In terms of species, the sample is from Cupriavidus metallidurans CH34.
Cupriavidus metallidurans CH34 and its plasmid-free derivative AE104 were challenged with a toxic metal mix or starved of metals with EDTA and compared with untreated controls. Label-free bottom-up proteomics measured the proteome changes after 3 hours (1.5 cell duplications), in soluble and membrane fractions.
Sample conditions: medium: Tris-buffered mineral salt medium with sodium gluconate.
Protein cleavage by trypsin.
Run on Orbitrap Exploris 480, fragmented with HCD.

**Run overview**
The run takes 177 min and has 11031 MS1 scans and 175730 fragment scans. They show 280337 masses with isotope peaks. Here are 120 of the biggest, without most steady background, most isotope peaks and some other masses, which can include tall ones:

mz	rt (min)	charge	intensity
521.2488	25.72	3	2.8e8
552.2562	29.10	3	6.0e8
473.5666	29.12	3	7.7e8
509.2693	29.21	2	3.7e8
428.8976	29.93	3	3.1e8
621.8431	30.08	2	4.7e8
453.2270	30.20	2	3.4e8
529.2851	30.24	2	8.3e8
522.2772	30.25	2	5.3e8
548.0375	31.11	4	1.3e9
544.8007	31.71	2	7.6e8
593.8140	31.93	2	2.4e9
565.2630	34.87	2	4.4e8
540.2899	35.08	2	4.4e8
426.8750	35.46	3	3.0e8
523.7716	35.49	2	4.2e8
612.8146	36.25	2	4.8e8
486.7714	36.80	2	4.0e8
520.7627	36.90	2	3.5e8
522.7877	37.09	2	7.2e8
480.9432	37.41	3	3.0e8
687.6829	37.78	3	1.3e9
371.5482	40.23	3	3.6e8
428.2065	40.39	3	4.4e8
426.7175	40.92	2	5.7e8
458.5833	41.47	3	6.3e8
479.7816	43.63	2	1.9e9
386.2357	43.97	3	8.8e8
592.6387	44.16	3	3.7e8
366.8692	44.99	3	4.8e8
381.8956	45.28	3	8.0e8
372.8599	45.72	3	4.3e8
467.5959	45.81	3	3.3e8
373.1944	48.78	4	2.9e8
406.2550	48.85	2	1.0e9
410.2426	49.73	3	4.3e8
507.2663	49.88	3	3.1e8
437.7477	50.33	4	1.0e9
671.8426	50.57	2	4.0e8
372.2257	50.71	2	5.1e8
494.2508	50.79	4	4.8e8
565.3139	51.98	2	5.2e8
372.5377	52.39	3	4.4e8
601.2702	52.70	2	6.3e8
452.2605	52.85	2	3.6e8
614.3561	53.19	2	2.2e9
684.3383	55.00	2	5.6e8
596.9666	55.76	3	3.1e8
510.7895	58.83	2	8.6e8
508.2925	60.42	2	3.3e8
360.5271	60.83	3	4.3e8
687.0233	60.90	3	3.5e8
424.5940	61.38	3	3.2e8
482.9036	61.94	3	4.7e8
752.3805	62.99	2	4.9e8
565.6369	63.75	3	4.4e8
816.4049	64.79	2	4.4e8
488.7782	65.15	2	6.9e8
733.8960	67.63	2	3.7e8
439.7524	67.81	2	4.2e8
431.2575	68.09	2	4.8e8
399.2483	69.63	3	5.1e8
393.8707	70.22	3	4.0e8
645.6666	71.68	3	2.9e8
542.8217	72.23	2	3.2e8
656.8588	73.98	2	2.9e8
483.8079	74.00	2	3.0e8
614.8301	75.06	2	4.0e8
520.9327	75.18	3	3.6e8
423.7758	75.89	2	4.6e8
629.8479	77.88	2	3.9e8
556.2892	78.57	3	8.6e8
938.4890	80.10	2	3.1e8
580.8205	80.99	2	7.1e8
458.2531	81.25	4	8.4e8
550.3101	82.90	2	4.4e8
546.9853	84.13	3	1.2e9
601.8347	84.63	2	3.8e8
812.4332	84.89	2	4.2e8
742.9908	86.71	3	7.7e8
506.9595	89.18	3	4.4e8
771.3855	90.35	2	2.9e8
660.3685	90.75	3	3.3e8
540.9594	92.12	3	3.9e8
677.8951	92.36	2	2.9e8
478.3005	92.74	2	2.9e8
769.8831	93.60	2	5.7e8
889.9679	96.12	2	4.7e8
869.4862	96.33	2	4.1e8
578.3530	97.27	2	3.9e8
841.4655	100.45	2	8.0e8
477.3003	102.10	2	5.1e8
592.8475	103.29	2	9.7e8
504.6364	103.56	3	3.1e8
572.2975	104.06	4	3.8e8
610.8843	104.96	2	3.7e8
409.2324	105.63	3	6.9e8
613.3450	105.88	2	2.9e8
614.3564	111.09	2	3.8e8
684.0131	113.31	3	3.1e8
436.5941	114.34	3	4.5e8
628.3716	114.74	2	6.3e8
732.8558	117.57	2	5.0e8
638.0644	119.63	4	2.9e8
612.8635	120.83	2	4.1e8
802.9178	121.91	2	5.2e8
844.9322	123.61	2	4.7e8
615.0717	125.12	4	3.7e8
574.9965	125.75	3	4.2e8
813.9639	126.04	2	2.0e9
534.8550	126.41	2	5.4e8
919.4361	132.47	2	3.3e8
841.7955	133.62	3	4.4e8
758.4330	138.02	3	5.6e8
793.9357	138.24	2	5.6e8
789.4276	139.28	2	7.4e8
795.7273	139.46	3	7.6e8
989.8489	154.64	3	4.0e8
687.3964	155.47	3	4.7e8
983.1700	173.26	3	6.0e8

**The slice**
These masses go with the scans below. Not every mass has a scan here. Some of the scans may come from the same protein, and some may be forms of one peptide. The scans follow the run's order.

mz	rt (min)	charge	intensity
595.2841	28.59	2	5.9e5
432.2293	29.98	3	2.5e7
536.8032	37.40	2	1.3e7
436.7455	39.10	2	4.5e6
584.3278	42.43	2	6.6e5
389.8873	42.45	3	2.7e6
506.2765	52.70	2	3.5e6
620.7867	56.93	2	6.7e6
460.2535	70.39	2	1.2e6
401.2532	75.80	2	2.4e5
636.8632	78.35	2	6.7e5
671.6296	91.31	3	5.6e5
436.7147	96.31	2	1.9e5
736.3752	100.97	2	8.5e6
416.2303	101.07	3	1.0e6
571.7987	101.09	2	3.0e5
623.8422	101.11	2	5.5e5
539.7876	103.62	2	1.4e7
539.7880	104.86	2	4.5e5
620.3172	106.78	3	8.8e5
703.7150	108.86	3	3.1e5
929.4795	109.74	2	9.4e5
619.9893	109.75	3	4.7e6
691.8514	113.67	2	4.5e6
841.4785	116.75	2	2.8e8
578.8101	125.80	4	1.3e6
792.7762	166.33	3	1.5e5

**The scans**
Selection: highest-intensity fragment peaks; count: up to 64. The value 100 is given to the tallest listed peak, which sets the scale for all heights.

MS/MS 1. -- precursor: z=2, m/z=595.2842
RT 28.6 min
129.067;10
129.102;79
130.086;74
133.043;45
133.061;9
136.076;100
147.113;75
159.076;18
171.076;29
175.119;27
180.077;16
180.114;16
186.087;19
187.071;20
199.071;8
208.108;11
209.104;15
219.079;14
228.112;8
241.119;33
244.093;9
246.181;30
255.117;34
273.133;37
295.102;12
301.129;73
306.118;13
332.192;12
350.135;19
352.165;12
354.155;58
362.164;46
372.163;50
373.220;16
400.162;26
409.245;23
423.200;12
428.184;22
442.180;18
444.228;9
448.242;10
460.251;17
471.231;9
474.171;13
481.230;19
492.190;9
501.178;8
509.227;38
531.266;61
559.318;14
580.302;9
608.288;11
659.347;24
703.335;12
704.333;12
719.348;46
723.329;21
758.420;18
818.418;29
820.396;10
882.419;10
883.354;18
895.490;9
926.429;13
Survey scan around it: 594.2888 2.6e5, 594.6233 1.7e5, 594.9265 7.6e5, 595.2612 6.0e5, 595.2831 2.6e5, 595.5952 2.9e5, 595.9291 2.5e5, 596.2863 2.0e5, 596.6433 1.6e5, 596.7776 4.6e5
Proposed peptide: unknown

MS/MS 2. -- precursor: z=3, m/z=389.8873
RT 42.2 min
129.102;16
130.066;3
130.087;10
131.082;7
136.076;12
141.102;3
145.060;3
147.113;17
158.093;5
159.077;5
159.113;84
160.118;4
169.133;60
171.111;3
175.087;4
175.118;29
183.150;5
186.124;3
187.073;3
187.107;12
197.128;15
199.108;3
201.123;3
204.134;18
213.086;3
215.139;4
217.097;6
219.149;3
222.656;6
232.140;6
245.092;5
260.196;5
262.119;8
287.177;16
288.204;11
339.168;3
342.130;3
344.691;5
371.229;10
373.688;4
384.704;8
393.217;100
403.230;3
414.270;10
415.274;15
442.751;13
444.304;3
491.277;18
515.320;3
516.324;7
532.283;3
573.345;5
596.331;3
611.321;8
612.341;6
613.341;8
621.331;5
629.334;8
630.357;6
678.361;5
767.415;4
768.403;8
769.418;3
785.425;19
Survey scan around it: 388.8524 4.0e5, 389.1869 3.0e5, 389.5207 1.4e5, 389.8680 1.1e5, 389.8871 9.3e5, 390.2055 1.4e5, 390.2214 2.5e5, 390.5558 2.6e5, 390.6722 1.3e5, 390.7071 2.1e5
Proposed peptide: SVPVPDEIRR
Probability correct: 99%
Source protein: Thioesterase superfamily (Rmet_1151, Q1LP89)
What each peak is:
y1	175.12
y3	444.30
y3(2+)	222.66
y4	573.35
y4(2+)	287.18
y5(2+)	344.69
y6	785.43
y6(2+)	393.22
y7(2+)	442.75
y8(2+)	491.28
b2	187.11
y1-NH3	158.09
y6-H2O	767.42
y6-NH3	768.40
y6-NH3(2+)	384.70
a2	159.11
int(VP-CO)	169.13
int(VP)	197.13
int(PD)	213.09
int(PDE)	342.13

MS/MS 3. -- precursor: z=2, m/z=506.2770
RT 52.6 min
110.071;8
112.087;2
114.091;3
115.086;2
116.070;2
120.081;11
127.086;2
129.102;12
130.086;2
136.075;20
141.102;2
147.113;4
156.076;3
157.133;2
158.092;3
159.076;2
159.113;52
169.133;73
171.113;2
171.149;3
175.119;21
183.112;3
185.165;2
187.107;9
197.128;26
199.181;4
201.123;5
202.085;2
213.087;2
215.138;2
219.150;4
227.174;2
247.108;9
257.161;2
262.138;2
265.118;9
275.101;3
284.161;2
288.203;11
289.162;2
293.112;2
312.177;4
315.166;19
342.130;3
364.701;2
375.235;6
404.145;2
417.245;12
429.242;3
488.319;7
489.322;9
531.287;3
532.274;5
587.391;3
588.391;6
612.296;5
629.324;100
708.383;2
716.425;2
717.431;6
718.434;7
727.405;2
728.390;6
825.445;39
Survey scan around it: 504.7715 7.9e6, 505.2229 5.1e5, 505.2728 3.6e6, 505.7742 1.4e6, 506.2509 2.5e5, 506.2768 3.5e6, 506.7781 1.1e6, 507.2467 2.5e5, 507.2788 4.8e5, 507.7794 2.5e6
Against scan 2, this peptide measures about 156.10 Da lighter. Recurring here: that scan's b2 and y1. Moved by the same mass, divided by the ion's charge: that scan's y3 to 288.20 (y2 here), y4 to 417.25 (y3 here), y6 to 629.32 (y5 here), y6(2+) to 315.17 (y5(2+) here), y7(2+) to 364.70 (y6(2+) here).
Proposed peptide: SVPVPDEIR
Probability correct: 99%
Source protein: Thioesterase superfamily (Rmet_1151, Q1LP89)
What each peak is:
y1	175.12
y2	288.20
y3	417.25
y4	532.27
y5	629.32
y5(2+)	315.17
y6	728.39
y6(2+)	364.70
y7	825.45
b2	187.11
b3	284.16
y1-NH3	158.09
y5-NH3	612.30
a2	159.11
int(VP-CO)	169.13
int(VP)	197.13
int(PD)	213.09
int(PDE)	342.13
imm(R-NH3)	112.09
Further peaks fit a co-eluting peptide: EYEVITVR (2+, m/z 504.77): b2 293.11, y3 375.24, y4 488.32, y5 587.39, y6 716.43

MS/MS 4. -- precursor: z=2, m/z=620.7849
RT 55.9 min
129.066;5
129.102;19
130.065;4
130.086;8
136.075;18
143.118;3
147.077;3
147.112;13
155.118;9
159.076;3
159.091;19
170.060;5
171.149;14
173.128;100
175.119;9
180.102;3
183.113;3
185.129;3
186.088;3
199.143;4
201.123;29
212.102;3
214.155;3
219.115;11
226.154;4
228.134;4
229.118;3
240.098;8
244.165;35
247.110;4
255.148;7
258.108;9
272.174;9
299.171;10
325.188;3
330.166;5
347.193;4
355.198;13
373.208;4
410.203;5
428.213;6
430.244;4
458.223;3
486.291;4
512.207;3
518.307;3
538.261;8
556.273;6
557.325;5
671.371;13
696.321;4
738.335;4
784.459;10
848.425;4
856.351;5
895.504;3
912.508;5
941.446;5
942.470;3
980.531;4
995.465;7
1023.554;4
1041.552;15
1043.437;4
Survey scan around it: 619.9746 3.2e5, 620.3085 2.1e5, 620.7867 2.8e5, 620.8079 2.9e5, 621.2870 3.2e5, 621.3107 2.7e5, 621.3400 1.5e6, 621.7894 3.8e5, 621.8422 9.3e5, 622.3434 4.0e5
Proposed peptide: VVWC[Carbamidomethyl]DYAAEK
Probability correct: 99%
Source protein: Thioesterase superfamily (Rmet_1151, Q1LP89)
What each peak is:
y1	147.11
y3	347.19
y6	696.32
y7	856.35
b2	199.14
y1-H2O	129.10
y1-NH3	130.09
y3-NH3	330.17
a2	171.15
imm(Y)	136.08
imm(W)	159.09
Further peaks fit a co-eluting peptide: TVEQINALEPK (2+, m/z 621.34): b2 201.12, y2 244.17, y3 373.21, b4 458.22, y4 486.29, y5 557.33, y6 671.37, y7 784.46, y9 1041.55

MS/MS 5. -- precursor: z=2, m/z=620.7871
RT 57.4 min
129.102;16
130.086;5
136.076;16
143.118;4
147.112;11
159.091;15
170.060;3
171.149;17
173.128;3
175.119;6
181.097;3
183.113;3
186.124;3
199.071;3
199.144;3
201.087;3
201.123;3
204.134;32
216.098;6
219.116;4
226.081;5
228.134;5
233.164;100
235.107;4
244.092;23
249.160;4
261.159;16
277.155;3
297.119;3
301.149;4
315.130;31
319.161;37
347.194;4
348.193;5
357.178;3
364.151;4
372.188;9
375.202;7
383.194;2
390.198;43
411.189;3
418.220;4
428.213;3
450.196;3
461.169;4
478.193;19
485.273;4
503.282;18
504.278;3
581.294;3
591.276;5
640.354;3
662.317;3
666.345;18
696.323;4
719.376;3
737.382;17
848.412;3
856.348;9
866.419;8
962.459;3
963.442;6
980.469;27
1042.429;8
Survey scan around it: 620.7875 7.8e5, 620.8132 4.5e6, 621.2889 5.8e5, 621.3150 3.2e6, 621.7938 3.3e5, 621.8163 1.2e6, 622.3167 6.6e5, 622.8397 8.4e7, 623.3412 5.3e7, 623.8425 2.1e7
Same precursor as scan 4, but 2 min later. The peaks in common include scan 4's b2, y1, y3, y6 and y7.
Proposed peptide: VVWC[Carbamidomethyl]DYAAEK
Probability correct: 90%
Source protein: Thioesterase superfamily (Rmet_1151, Q1LP89)
What each peak is:
y1	147.11
y3	347.19
y5	581.29
y6	696.32
y7	856.35
y8	1042.43
b2	199.14
y1-H2O	129.10
y1-NH3	130.09
a2	171.15
imm(Y)	136.08
imm(W)	159.09

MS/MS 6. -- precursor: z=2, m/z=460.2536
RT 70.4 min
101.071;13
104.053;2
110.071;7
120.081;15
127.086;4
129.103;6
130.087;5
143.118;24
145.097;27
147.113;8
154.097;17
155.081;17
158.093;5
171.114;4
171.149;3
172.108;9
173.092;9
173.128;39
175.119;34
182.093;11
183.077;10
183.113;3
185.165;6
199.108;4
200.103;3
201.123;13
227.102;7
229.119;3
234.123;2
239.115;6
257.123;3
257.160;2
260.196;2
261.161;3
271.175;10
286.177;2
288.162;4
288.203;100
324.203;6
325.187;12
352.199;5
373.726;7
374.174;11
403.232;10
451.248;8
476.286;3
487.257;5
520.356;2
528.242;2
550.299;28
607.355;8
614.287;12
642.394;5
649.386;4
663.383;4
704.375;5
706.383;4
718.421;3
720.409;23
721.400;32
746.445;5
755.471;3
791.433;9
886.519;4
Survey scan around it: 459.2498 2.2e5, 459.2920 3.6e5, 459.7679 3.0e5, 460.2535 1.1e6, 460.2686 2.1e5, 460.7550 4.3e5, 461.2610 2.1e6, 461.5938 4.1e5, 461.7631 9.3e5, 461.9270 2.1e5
Proposed peptide: QALM[Oxidation]TALR
Probability correct: 45%
Source protein: Permease of the major facilitator superfamily (Rmet_1682, Q1LMR3), if the peptide is right
What each peak is:
y1	175.12
y2	288.20
y6	720.41
b2	200.10
y1-NH3	158.09
y2-NH3	271.18
y6-NH3(2+)	352.20
b2-H2O	182.09
b2-NH3	183.08
a1	101.07
a2	172.11
prec-H2O(2+)	451.25
int(TAL)	286.18
imm(M)	104.05

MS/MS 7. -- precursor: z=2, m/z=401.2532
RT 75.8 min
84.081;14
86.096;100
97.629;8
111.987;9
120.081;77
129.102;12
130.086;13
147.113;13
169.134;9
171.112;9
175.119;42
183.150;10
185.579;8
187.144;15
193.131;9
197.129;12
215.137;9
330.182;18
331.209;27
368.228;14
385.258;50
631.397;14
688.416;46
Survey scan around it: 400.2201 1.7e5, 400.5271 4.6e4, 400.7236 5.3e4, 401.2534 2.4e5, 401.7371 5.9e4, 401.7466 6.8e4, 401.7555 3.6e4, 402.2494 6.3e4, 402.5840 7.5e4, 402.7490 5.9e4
Proposed peptide: unassigned

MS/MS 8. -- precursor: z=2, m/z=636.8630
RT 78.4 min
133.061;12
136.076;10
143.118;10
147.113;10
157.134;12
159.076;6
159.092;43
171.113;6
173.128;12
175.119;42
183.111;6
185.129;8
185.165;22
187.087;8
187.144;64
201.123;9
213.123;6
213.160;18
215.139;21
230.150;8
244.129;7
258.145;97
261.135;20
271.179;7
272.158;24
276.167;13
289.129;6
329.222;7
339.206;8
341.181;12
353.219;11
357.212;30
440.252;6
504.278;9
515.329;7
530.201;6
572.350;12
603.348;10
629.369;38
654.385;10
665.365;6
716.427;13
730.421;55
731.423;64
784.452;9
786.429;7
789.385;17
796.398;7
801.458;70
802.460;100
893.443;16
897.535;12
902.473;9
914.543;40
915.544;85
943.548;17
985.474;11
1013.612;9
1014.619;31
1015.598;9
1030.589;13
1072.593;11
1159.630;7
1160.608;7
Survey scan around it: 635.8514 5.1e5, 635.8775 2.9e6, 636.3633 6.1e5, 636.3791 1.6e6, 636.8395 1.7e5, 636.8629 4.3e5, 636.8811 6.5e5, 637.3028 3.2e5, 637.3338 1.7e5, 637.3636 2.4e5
Proposed peptide: LSEGGLLVVETR
Probability correct: 90%
Source protein: Transcriptional regulator, ArsR family (Rmet_5569, Q1LBP8)
What each peak is:
y1	175.12
y2	276.17
y4	504.28
y5	603.35
y6	716.43
y9	943.55
y10	1072.59
y11	1159.63
b2	201.12
b2-H2O	183.11
a2	173.13
Further peaks fit a co-eluting peptide: SGIVLATGGGAVLR (2+, m/z 635.88): b3 258.15, b4 357.21, y5 515.33, y6 572.35, y7 629.37, y8 730.42, y9 801.46, y10 914.54, y11 1013.61

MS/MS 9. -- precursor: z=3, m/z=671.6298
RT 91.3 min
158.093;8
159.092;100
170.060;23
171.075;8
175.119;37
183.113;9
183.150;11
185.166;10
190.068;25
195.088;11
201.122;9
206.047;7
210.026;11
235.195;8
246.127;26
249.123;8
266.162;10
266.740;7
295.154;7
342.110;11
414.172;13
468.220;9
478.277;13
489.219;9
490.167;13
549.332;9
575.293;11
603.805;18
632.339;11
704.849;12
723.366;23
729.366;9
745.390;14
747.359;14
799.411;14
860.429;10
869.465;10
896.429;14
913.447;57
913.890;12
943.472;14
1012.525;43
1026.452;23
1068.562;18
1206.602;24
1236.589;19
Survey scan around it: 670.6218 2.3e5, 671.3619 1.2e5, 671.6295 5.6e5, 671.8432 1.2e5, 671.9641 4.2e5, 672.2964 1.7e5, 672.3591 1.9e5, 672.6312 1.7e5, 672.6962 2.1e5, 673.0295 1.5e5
Proposed peptide: WGDMDAMGHVNNTVYFR
Probability correct: 99%
Source protein: Thioesterase superfamily (Rmet_1151, Q1LP89)
What each peak is:
y1	175.12
y6	799.41
y7	913.45
y8	1012.53
y9(2+)	575.29
y10	1206.60
y10(2+)	603.81
y12(2+)	704.85
y16(2+)	913.89
b4	490.17
y1-NH3	158.09
y3-NH3	468.22
y7-NH3	896.43
int(TV-H2O)	183.11
int(GH)	195.09
int(TV)	201.12
imm(W)	159.09

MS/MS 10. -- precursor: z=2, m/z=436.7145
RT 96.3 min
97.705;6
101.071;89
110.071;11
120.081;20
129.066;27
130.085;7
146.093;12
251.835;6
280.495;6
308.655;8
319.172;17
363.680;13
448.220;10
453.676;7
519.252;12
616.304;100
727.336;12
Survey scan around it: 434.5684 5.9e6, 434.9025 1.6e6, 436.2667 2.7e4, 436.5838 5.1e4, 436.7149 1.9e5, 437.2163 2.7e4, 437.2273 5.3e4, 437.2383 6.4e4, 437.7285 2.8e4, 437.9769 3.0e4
Proposed peptide: AQPEQSGR
Probability correct: 30%
Source protein: Permease of the major facilitator superfamily (Rmet_1682, Q1LMR3), if the peptide is right
What each peak is:
y3	319.17
imm(Q)	101.07

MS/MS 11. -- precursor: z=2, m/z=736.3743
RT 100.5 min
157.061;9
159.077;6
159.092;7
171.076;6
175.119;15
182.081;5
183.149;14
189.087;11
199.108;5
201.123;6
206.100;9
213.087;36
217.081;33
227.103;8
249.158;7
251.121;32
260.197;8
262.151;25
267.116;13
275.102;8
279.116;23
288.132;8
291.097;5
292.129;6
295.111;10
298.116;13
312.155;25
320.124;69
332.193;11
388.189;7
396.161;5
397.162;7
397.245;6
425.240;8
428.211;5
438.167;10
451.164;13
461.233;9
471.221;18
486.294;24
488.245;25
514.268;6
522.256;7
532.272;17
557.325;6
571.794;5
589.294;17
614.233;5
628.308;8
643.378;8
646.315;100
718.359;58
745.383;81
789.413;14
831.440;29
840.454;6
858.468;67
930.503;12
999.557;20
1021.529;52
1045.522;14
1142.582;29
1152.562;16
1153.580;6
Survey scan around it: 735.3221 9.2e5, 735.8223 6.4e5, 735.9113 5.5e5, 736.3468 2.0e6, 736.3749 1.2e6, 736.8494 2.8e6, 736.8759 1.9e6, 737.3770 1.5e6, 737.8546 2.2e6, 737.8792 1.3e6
Proposed peptide: TDLPDVIWAEGGAK
Probability correct: 99%
Source protein: Thioesterase superfamily (Rmet_1151, Q1LP89)
What each peak is:
y4	332.19
y5	461.23
y6	532.27
y8	831.44
y9	930.50
y10	1045.52
y11	1142.58
y11(2+)	571.79
b2	217.08
y2-NH3	201.12
b3-H2O	312.16
a2	189.09
int(LPDV)	425.24
int(DVIW)	514.27
imm(W)	159.09
Further peaks fit a co-eluting peptide: DGFMYLVGTPESR (2+, m/z 736.35): y1 175.12, y2 262.15, b3 320.12, b4 451.16, y4 488.25, y5 589.29, y6 646.32, y7 745.38, y8 858.47, y9 1021.53, y10 1152.56

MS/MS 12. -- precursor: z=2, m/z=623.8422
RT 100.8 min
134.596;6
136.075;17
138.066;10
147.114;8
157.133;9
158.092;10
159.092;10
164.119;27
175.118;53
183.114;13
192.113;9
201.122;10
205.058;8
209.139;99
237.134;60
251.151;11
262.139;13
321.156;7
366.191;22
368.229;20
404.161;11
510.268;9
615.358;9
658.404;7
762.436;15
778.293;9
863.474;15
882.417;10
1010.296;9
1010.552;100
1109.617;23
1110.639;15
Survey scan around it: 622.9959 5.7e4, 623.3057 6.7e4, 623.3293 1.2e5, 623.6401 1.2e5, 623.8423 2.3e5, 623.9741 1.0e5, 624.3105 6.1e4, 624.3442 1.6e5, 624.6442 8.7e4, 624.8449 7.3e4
Proposed peptide: HVFTFVMPIR
Probability correct: 99%
Source protein: Thioesterase superfamily (Rmet_1151, Q1LP89)
What each peak is:
y1	175.12
y5	615.36
y6	762.44
y7	863.47
y8	1010.55
y9	1109.62
b2	237.13
b6(2+)	366.19
y1-NH3	158.09
y3-NH3	368.23
a2	209.14

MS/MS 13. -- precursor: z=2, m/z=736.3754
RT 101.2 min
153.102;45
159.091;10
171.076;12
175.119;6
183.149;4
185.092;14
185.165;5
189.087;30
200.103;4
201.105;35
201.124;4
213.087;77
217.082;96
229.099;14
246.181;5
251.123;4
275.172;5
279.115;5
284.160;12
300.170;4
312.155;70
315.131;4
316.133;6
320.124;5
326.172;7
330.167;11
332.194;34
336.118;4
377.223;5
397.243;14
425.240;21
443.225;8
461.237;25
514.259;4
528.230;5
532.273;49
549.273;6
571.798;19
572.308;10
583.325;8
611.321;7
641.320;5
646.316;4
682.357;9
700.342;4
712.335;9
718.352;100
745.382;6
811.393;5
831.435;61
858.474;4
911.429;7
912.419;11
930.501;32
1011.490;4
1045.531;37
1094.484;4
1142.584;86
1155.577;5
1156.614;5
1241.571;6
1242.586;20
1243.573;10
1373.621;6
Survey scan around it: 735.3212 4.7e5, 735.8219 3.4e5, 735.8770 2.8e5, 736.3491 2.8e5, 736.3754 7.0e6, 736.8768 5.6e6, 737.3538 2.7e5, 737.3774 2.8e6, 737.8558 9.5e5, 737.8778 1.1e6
Same precursor as scan 11. The peaks in common include that scan's y4, y5, y6, y8, y9, y10, y11 and y11(2+).
Proposed peptide: TDLPDVIWAEGGAK
Probability correct: 99%
Source protein: Thioesterase superfamily (Rmet_1151, Q1LP89)
What each peak is:
y3	275.17
y4	332.19
y5	461.24
y6	532.27
y7	718.35
y8	831.44
y9	930.50
y10	1045.53
y11	1142.58
y11(2+)	571.80
b2	217.08
b3	330.17
b6	641.32
y2-NH3	201.12
y5-H2O	443.23
y6-H2O	514.26
y7-H2O	700.34
b3-H2O	312.16
a2	189.09
int(PD-CO)	185.09
int(PD)	213.09
int(IW)	300.17
int(AEGG)	315.13
int(DLP)	326.17
int(LPDV)	425.24
int(PDVIW)	611.32
int(PDVIWA)	682.36
imm(W)	159.09
Further peaks fit a co-eluting peptide: DGFMYLVGTPESR (2+, m/z 736.35): y1 175.12, b3 320.12, y6 646.32, y7 745.38, y8 858.47

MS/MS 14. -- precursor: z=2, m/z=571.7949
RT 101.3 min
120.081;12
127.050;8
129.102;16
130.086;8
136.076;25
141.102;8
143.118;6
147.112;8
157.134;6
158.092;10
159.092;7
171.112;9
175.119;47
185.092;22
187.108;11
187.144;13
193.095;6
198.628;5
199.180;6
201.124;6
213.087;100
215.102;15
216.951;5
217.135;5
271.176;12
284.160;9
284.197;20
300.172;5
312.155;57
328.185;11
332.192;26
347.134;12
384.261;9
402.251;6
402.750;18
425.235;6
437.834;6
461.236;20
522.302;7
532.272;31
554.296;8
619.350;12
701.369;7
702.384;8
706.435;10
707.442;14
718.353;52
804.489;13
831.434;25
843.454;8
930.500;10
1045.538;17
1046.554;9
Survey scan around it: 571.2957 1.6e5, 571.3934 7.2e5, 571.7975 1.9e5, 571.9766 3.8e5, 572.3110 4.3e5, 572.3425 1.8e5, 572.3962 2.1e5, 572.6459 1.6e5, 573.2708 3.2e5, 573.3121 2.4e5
Relative to scan 11, this peptide measures about 329.16 Da lighter. The peaks in common include that scan's y4, y5, y6, y8, y9 and y10.
Proposed peptide: PDVIWAEGGAK
Probability correct: 99%
Source protein: Thioesterase superfamily (Rmet_1151, Q1LP89)
What each peak is:
y1	147.11
y4	332.19
y5	461.24
y6	532.27
y7	718.35
y8	831.43
y9	930.50
y10	1045.54
b2	213.09
b3	312.16
b4	425.24
y1-H2O	129.10
y1-NH3	130.09
y2-NH3	201.12
a2	185.09
a3	284.16
int(DV-CO)	187.11
int(DV)	215.10
int(IW)	300.17
int(DVI)	328.19
imm(W)	159.09

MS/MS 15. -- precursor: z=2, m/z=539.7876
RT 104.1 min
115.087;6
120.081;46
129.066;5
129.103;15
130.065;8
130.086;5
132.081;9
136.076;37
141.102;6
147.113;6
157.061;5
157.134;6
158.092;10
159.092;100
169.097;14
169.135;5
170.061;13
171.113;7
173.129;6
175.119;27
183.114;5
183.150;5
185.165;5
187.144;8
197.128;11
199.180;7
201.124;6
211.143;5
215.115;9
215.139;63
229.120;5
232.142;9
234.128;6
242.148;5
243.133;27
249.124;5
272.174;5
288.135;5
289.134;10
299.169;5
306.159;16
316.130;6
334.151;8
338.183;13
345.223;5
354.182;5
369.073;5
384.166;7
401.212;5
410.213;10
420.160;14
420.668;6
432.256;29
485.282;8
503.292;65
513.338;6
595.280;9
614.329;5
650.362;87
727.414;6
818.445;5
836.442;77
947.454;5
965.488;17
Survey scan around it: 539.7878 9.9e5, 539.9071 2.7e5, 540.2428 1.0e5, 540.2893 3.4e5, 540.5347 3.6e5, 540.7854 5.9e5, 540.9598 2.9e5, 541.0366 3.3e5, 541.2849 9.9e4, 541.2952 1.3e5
Proposed peptide: LEWFASLGR
Probability correct: 99%
Source protein: Thioesterase superfamily (Rmet_1151, Q1LP89)
What each peak is:
y1	175.12
y2	232.14
y3	345.22
y4	432.26
y5	503.29
y6	650.36
y7	836.44
y8	965.49
b2	243.13
y1-NH3	158.09
y2-NH3	215.12
y5-H2O	485.28
y7-NH3(2+)	410.21
a2	215.14
a3	401.21
int(LG)	171.11
int(SL-CO)	173.13
int(SL-H2O)	183.11
int(SL)	201.12
int(EW-CO)	288.14
int(EW)	316.13
imm(F)	120.08
imm(W)	159.09

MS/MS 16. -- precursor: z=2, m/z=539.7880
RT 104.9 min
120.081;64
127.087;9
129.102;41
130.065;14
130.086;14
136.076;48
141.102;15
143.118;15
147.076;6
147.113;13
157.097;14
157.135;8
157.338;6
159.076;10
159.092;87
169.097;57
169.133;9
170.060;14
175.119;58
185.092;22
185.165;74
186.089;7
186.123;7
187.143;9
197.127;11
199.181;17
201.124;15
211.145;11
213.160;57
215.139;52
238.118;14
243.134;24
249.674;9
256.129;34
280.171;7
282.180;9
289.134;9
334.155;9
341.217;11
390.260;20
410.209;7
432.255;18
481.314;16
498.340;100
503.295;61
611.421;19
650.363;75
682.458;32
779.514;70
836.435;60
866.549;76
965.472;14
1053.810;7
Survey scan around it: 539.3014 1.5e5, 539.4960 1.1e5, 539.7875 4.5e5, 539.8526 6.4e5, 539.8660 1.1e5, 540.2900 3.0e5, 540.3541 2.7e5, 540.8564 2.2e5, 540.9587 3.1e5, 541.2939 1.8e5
Same precursor as scan 15. Shared peaks include that scan's b2, y1, y4, y5, y6, y7 and y8.
Proposed peptide: LEWFASLGR
Probability correct: 99%
Source protein: Thioesterase superfamily (Rmet_1151, Q1LP89)
What each peak is:
y1	175.12
y4	432.26
y5	503.30
y6	650.36
y7	836.44
y8	965.47
b2	243.13
y7-NH3(2+)	410.21
a2	215.14
imm(F)	120.08
imm(W)	159.09
Further peaks fit a co-eluting peptide: VLSPAIPILR (2+, m/z 539.85): b2 213.16, y4 498.34, y5 611.42, y6 682.46, y7 779.51, y8 866.55

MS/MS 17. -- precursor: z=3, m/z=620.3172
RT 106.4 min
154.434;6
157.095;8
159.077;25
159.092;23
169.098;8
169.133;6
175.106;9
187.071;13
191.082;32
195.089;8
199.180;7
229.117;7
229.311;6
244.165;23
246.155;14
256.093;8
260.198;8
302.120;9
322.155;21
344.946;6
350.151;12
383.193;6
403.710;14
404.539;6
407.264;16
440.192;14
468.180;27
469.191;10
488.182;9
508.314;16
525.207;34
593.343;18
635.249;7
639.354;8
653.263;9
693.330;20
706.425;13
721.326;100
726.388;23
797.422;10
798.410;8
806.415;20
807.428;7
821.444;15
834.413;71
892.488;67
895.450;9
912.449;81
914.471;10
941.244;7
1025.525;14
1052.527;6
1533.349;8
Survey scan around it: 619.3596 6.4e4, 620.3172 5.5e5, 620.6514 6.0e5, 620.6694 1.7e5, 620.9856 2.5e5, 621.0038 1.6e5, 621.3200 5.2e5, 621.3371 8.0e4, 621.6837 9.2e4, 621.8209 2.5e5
Proposed peptide: DASGHGPVIIN[Deamidated]ASMTFLK
Probability correct: 90%
Source protein: Thioesterase superfamily (Rmet_1151, Q1LP89)
What each peak is:
y2	260.20
y3	407.26
y4	508.31
y5	639.35
y6	726.39
y7	797.42
y8	912.45
y9	1025.53
b2	187.07
b5	468.18
b6	525.21
b8	721.33
b9	834.41
b3-H2O	256.09
a2	159.08
a5	440.19
a8	693.33
a9	806.42
int(GH)	195.09
int(IN[Deamidated])	229.12

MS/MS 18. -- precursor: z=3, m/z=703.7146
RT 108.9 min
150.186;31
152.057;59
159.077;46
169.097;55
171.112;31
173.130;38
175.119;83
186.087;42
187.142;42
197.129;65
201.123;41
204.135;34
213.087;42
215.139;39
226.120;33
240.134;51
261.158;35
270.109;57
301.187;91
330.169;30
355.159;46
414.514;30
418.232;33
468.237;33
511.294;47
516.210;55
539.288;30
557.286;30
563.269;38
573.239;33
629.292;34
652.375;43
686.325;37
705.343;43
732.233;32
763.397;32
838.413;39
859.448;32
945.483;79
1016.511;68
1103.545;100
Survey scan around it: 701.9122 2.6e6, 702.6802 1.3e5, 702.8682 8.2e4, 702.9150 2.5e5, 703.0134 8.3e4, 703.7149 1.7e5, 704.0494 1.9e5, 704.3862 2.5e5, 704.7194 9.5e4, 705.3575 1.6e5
Proposed peptide: PAGELALIAGLSASSTSGHLTR
Probability correct: 90%
Source protein: Transcriptional regulator, ArsR family (Rmet_5569, Q1LBP8)
What each peak is:
y1	175.12
y9	945.48
y10	1016.51
y11	1103.55
b2	169.10
b3	226.12
b4	355.16
b5	468.24
b6	539.29
b7	652.38

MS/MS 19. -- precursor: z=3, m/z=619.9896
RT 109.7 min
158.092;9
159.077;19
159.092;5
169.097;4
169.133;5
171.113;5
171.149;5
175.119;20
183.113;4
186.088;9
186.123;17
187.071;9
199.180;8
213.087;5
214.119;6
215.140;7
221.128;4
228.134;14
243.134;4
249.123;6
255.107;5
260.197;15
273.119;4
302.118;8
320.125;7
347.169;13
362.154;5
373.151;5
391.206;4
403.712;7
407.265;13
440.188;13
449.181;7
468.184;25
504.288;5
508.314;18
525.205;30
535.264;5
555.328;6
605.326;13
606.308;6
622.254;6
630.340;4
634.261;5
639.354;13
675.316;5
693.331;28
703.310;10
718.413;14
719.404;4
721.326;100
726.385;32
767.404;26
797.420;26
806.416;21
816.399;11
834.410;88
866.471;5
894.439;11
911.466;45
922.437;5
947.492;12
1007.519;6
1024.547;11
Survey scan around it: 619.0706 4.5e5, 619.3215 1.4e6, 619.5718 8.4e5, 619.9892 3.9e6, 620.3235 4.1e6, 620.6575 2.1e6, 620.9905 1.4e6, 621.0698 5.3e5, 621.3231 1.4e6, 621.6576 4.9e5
Relative to scan 17, the neutral mass is about 0.98 Da lighter. Shared peaks include that scan's b8, b9, y2, y3, y4, y5, y6 and y7. Moved by the same mass: that scan's y8 to 911.47, y9 to 1024.55.
Proposed peptide: DASGHGPVIINASMTFLK
Probability correct: 99%
Source protein: Thioesterase superfamily (Rmet_1151, Q1LP89)
What each peak is:
y2	260.20
y3	407.27
y4	508.31
y5	639.35
y6	726.39
y7	797.42
y8	911.47
y9	1024.55
b2	187.07
b5	468.18
b6	525.21
b7	622.25
b8	721.33
b9	834.41
b10	947.49
y8-NH3	894.44
y9-NH3	1007.52
b8-H2O	703.31
b9-H2O	816.40
a2	159.08
a5	440.19
a8	693.33
a9	806.42
int(NA-CO)	158.09
int(NA)	186.09
int(TF-CO)	221.13
int(IN)	228.13
int(TF)	249.12
int(NAS-H2O)	255.11
int(NAS)	273.12
int(SMT-H2O)	302.12
int(SMT)	320.13
int(HGPV)	391.21

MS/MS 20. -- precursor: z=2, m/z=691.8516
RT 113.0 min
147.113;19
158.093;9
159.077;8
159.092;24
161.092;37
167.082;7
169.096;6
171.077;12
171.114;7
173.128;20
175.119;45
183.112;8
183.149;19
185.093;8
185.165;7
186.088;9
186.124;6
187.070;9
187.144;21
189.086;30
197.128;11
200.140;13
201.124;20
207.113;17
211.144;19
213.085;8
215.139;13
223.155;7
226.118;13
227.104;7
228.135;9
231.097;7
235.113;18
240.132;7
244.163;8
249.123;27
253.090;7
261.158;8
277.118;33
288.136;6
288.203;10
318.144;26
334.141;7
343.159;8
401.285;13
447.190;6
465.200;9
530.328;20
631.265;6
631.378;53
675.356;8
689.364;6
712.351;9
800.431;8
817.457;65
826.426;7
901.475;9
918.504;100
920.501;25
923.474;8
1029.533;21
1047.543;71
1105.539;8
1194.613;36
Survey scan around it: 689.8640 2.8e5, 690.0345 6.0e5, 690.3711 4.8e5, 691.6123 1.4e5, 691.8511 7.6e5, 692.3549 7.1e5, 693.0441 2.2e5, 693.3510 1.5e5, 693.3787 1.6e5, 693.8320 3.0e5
Proposed peptide: TSFETWTEIIR
Probability correct: 99%
Source protein: Thioesterase superfamily (Rmet_1151, Q1LP89)
What each peak is:
y1	175.12
y2	288.20
y3	401.29
y4	530.33
y5	631.38
y6	817.46
y7	918.50
y8	1047.54
y9	1194.61
b2	189.09
b4	465.20
y1-NH3	158.09
y6-NH3	800.43
y7-NH3	901.48
y8-H2O	1029.53
b2-H2O	171.08
b3-H2O	318.14
b4-H2O	447.19
a2	161.09
int(ET-H2O)	213.09
int(ET)	231.10
int(FE-CO)	249.12
int(FE)	277.12
int(TW)	288.14
imm(W)	159.09

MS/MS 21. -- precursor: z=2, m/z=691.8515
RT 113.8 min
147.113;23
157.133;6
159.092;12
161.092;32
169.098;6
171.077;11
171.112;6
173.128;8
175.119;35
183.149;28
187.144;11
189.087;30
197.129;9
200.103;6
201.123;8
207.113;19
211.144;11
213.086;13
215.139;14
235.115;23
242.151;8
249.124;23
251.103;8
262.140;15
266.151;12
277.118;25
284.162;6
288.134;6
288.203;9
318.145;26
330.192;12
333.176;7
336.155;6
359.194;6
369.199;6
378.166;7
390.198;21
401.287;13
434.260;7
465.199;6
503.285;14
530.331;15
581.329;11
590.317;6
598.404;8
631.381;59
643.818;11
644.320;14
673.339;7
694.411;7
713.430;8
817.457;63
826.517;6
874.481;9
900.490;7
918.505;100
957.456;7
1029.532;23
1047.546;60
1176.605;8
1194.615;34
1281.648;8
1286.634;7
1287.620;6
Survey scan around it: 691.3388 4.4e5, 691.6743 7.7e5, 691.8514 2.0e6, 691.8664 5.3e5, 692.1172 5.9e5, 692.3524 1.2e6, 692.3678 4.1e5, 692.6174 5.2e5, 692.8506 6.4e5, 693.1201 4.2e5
Same precursor as scan 20. Recurring here: scan 20's y2, y3, y4, y5, y6, y7, y8 and y9.
Proposed peptide: TSFETWTEIIR
Probability correct: 99%
Source protein: Thioesterase superfamily (Rmet_1151, Q1LP89)
What each peak is:
y1	175.12
y2	288.20
y3	401.29
y4	530.33
y5	631.38
y6	817.46
y7	918.51
y8	1047.55
y9	1194.62
y10	1281.65
b2	189.09
b3	336.16
b4	465.20
y7-H2O	900.49
y8-H2O	1029.53
y9-H2O	1176.61
b2-H2O	171.08
b3-H2O	318.15
a2	161.09
int(FE-CO)	249.12
int(FE)	277.12
int(TW)	288.13
int(FET)	378.17
imm(W)	159.09

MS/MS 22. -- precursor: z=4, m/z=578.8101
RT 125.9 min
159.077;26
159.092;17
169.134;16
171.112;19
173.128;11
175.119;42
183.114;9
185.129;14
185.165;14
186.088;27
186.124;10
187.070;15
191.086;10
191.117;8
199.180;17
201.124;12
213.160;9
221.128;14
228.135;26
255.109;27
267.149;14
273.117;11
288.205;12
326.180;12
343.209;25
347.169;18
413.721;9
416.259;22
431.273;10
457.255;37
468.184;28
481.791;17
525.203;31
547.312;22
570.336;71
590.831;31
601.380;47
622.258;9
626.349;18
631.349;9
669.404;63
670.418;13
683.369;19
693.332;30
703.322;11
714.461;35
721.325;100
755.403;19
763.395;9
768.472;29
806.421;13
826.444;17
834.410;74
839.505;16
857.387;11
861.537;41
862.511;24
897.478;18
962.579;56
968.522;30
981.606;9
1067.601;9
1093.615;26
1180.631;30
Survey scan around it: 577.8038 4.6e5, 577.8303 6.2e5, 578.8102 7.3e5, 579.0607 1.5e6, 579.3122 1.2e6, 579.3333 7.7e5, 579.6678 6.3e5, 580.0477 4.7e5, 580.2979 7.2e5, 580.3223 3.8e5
Compared with scan 19, the neutral mass is about 454.26 Da heavier. Recurring here: that scan's b2, b5, b6, b7, b8 and b9. Shifted by that mass: scan 19's y2 to 714.46 (y5 here), y3 to 861.54 (y6 here), y4 to 962.58 (y7 here), y5 to 1093.62 (y8 here), y6 to 1180.63 (y9 here).
Proposed peptide: DASGHGPVIINASMTFLK[Carbamidomethyl]QLR
Probability correct: 90%
Source protein: Thioesterase superfamily (Rmet_1151, Q1LP89)
What each peak is:
y1	175.12
y2	288.21
y3	416.26
y4	601.38
y5	714.46
y6	861.54
y6(2+)	431.27
y7	962.58
y7(2+)	481.79
y8	1093.62
y8(2+)	547.31
y9	1180.63
y9(2+)	590.83
y10(2+)	626.35
y11(2+)	683.37
b2	187.07
b5	468.18
b6	525.20
b7	622.26
b8	721.33
b9	834.41
b8-H2O	703.32
a2	159.08
a8	693.33
a9	806.42
int(VI-CO)	185.17
int(NA)	186.09
int(VI)	213.16
int(IN)	228.14
int(NAS-H2O)	255.11
int(NAS)	273.12

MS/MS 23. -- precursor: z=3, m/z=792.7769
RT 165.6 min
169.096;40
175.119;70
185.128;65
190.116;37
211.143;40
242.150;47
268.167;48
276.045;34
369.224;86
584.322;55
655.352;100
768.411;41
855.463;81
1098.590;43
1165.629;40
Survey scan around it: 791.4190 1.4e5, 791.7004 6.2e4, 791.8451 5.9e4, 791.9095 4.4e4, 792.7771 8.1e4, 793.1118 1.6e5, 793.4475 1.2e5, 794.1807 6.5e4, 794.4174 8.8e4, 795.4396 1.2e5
Proposed peptide: LATPEIGVAIEALATASLASQPPR
Probability correct: 90%
Source protein: Transcriptional regulator, ArsR family (Rmet_5569, Q1LBP8)
What each peak is:
y1	175.12
y3	369.22
y6	655.35
y8	855.46
y11	1098.59
b2	185.13
b3-H2O	268.17

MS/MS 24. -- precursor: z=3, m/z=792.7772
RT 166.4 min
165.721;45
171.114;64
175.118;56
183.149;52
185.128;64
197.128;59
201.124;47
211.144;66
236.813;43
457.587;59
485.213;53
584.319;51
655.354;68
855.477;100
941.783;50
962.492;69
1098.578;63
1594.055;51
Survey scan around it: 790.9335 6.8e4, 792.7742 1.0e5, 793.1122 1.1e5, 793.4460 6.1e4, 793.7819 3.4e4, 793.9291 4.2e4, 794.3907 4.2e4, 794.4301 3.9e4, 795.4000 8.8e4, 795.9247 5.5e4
Same precursor as scan 23. The peaks in common include scan 23's b2, y1, y6, y8 and y11.
Proposed peptide: LATPEIGVAIEALATASLASQPPR
Probability correct: 90%
Source protein: Transcriptional regulator, ArsR family (Rmet_5569, Q1LBP8)
What each peak is:
y1	175.12
y5	584.32
y6	655.35
y8	855.48
y11	1098.58
b2	185.13

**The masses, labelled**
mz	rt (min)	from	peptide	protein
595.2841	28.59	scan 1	not assigned	-
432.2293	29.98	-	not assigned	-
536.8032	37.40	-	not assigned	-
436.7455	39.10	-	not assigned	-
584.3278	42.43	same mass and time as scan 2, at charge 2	SVPVPDEIRR	Thioesterase superfamily (Q1LP89)
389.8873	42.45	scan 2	SVPVPDEIRR	Thioesterase superfamily (Q1LP89)
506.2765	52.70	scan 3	SVPVPDEIR	Thioesterase superfamily (Q1LP89)
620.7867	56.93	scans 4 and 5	VVWC[Carbamidomethyl]DYAAEK	Thioesterase superfamily (Q1LP89)
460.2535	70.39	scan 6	QALM[Oxidation]TALR (only a guess)	Permease of the major facilitator superfamily (Q1LMR3), if the peptide is right
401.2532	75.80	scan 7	not assigned	-
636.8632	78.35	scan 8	LSEGGLLVVETR	Transcriptional regulator, ArsR family (Q1LBP8)
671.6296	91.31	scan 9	WGDMDAMGHVNNTVYFR	Thioesterase superfamily (Q1LP89)
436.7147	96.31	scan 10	AQPEQSGR (only a guess)	Permease of the major facilitator superfamily (Q1LMR3), if the peptide is right
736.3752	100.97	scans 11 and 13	TDLPDVIWAEGGAK	Thioesterase superfamily (Q1LP89)
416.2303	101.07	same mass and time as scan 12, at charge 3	HVFTFVMPIR	Thioesterase superfamily (Q1LP89)
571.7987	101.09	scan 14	PDVIWAEGGAK	Thioesterase superfamily (Q1LP89)
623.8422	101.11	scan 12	HVFTFVMPIR	Thioesterase superfamily (Q1LP89)
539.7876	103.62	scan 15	LEWFASLGR	Thioesterase superfamily (Q1LP89)
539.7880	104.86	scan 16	LEWFASLGR	Thioesterase superfamily (Q1LP89)
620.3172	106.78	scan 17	DASGHGPVIIN[Deamidated]ASMTFLK	Thioesterase superfamily (Q1LP89)
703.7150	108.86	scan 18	PAGELALIAGLSASSTSGHLTR	Transcriptional regulator, ArsR family (Q1LBP8)
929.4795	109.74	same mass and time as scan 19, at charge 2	DASGHGPVIINASMTFLK	Thioesterase superfamily (Q1LP89)
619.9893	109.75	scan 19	DASGHGPVIINASMTFLK	Thioesterase superfamily (Q1LP89)
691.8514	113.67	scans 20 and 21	TSFETWTEIIR	Thioesterase superfamily (Q1LP89)
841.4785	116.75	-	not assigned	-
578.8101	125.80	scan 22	DASGHGPVIINASMTFLK[Carbamidomethyl]QLR	Thioesterase superfamily (Q1LP89)
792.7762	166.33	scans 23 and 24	LATPEIGVAIEALATASLASQPPR	Transcriptional regulator, ArsR family (Q1LBP8)

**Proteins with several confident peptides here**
- Scans 2, 3, 4, 5, 9, 11, 12, 13, 14, 15, 16, 17, 19, 20, 21 and 22: 11 peptides of Thioesterase superfamily (Rmet_1151, Q1LP89). These scans cover residues 3-29, 36-44, 48-68 and 85-129 of its 133 residues.
- Scans 8, 18, 23 and 24: 3 peptides of Transcriptional regulator, ArsR family (Rmet_5569, Q1LBP8). These scans cover residues 33-66 and 74-97 of its 235 residues.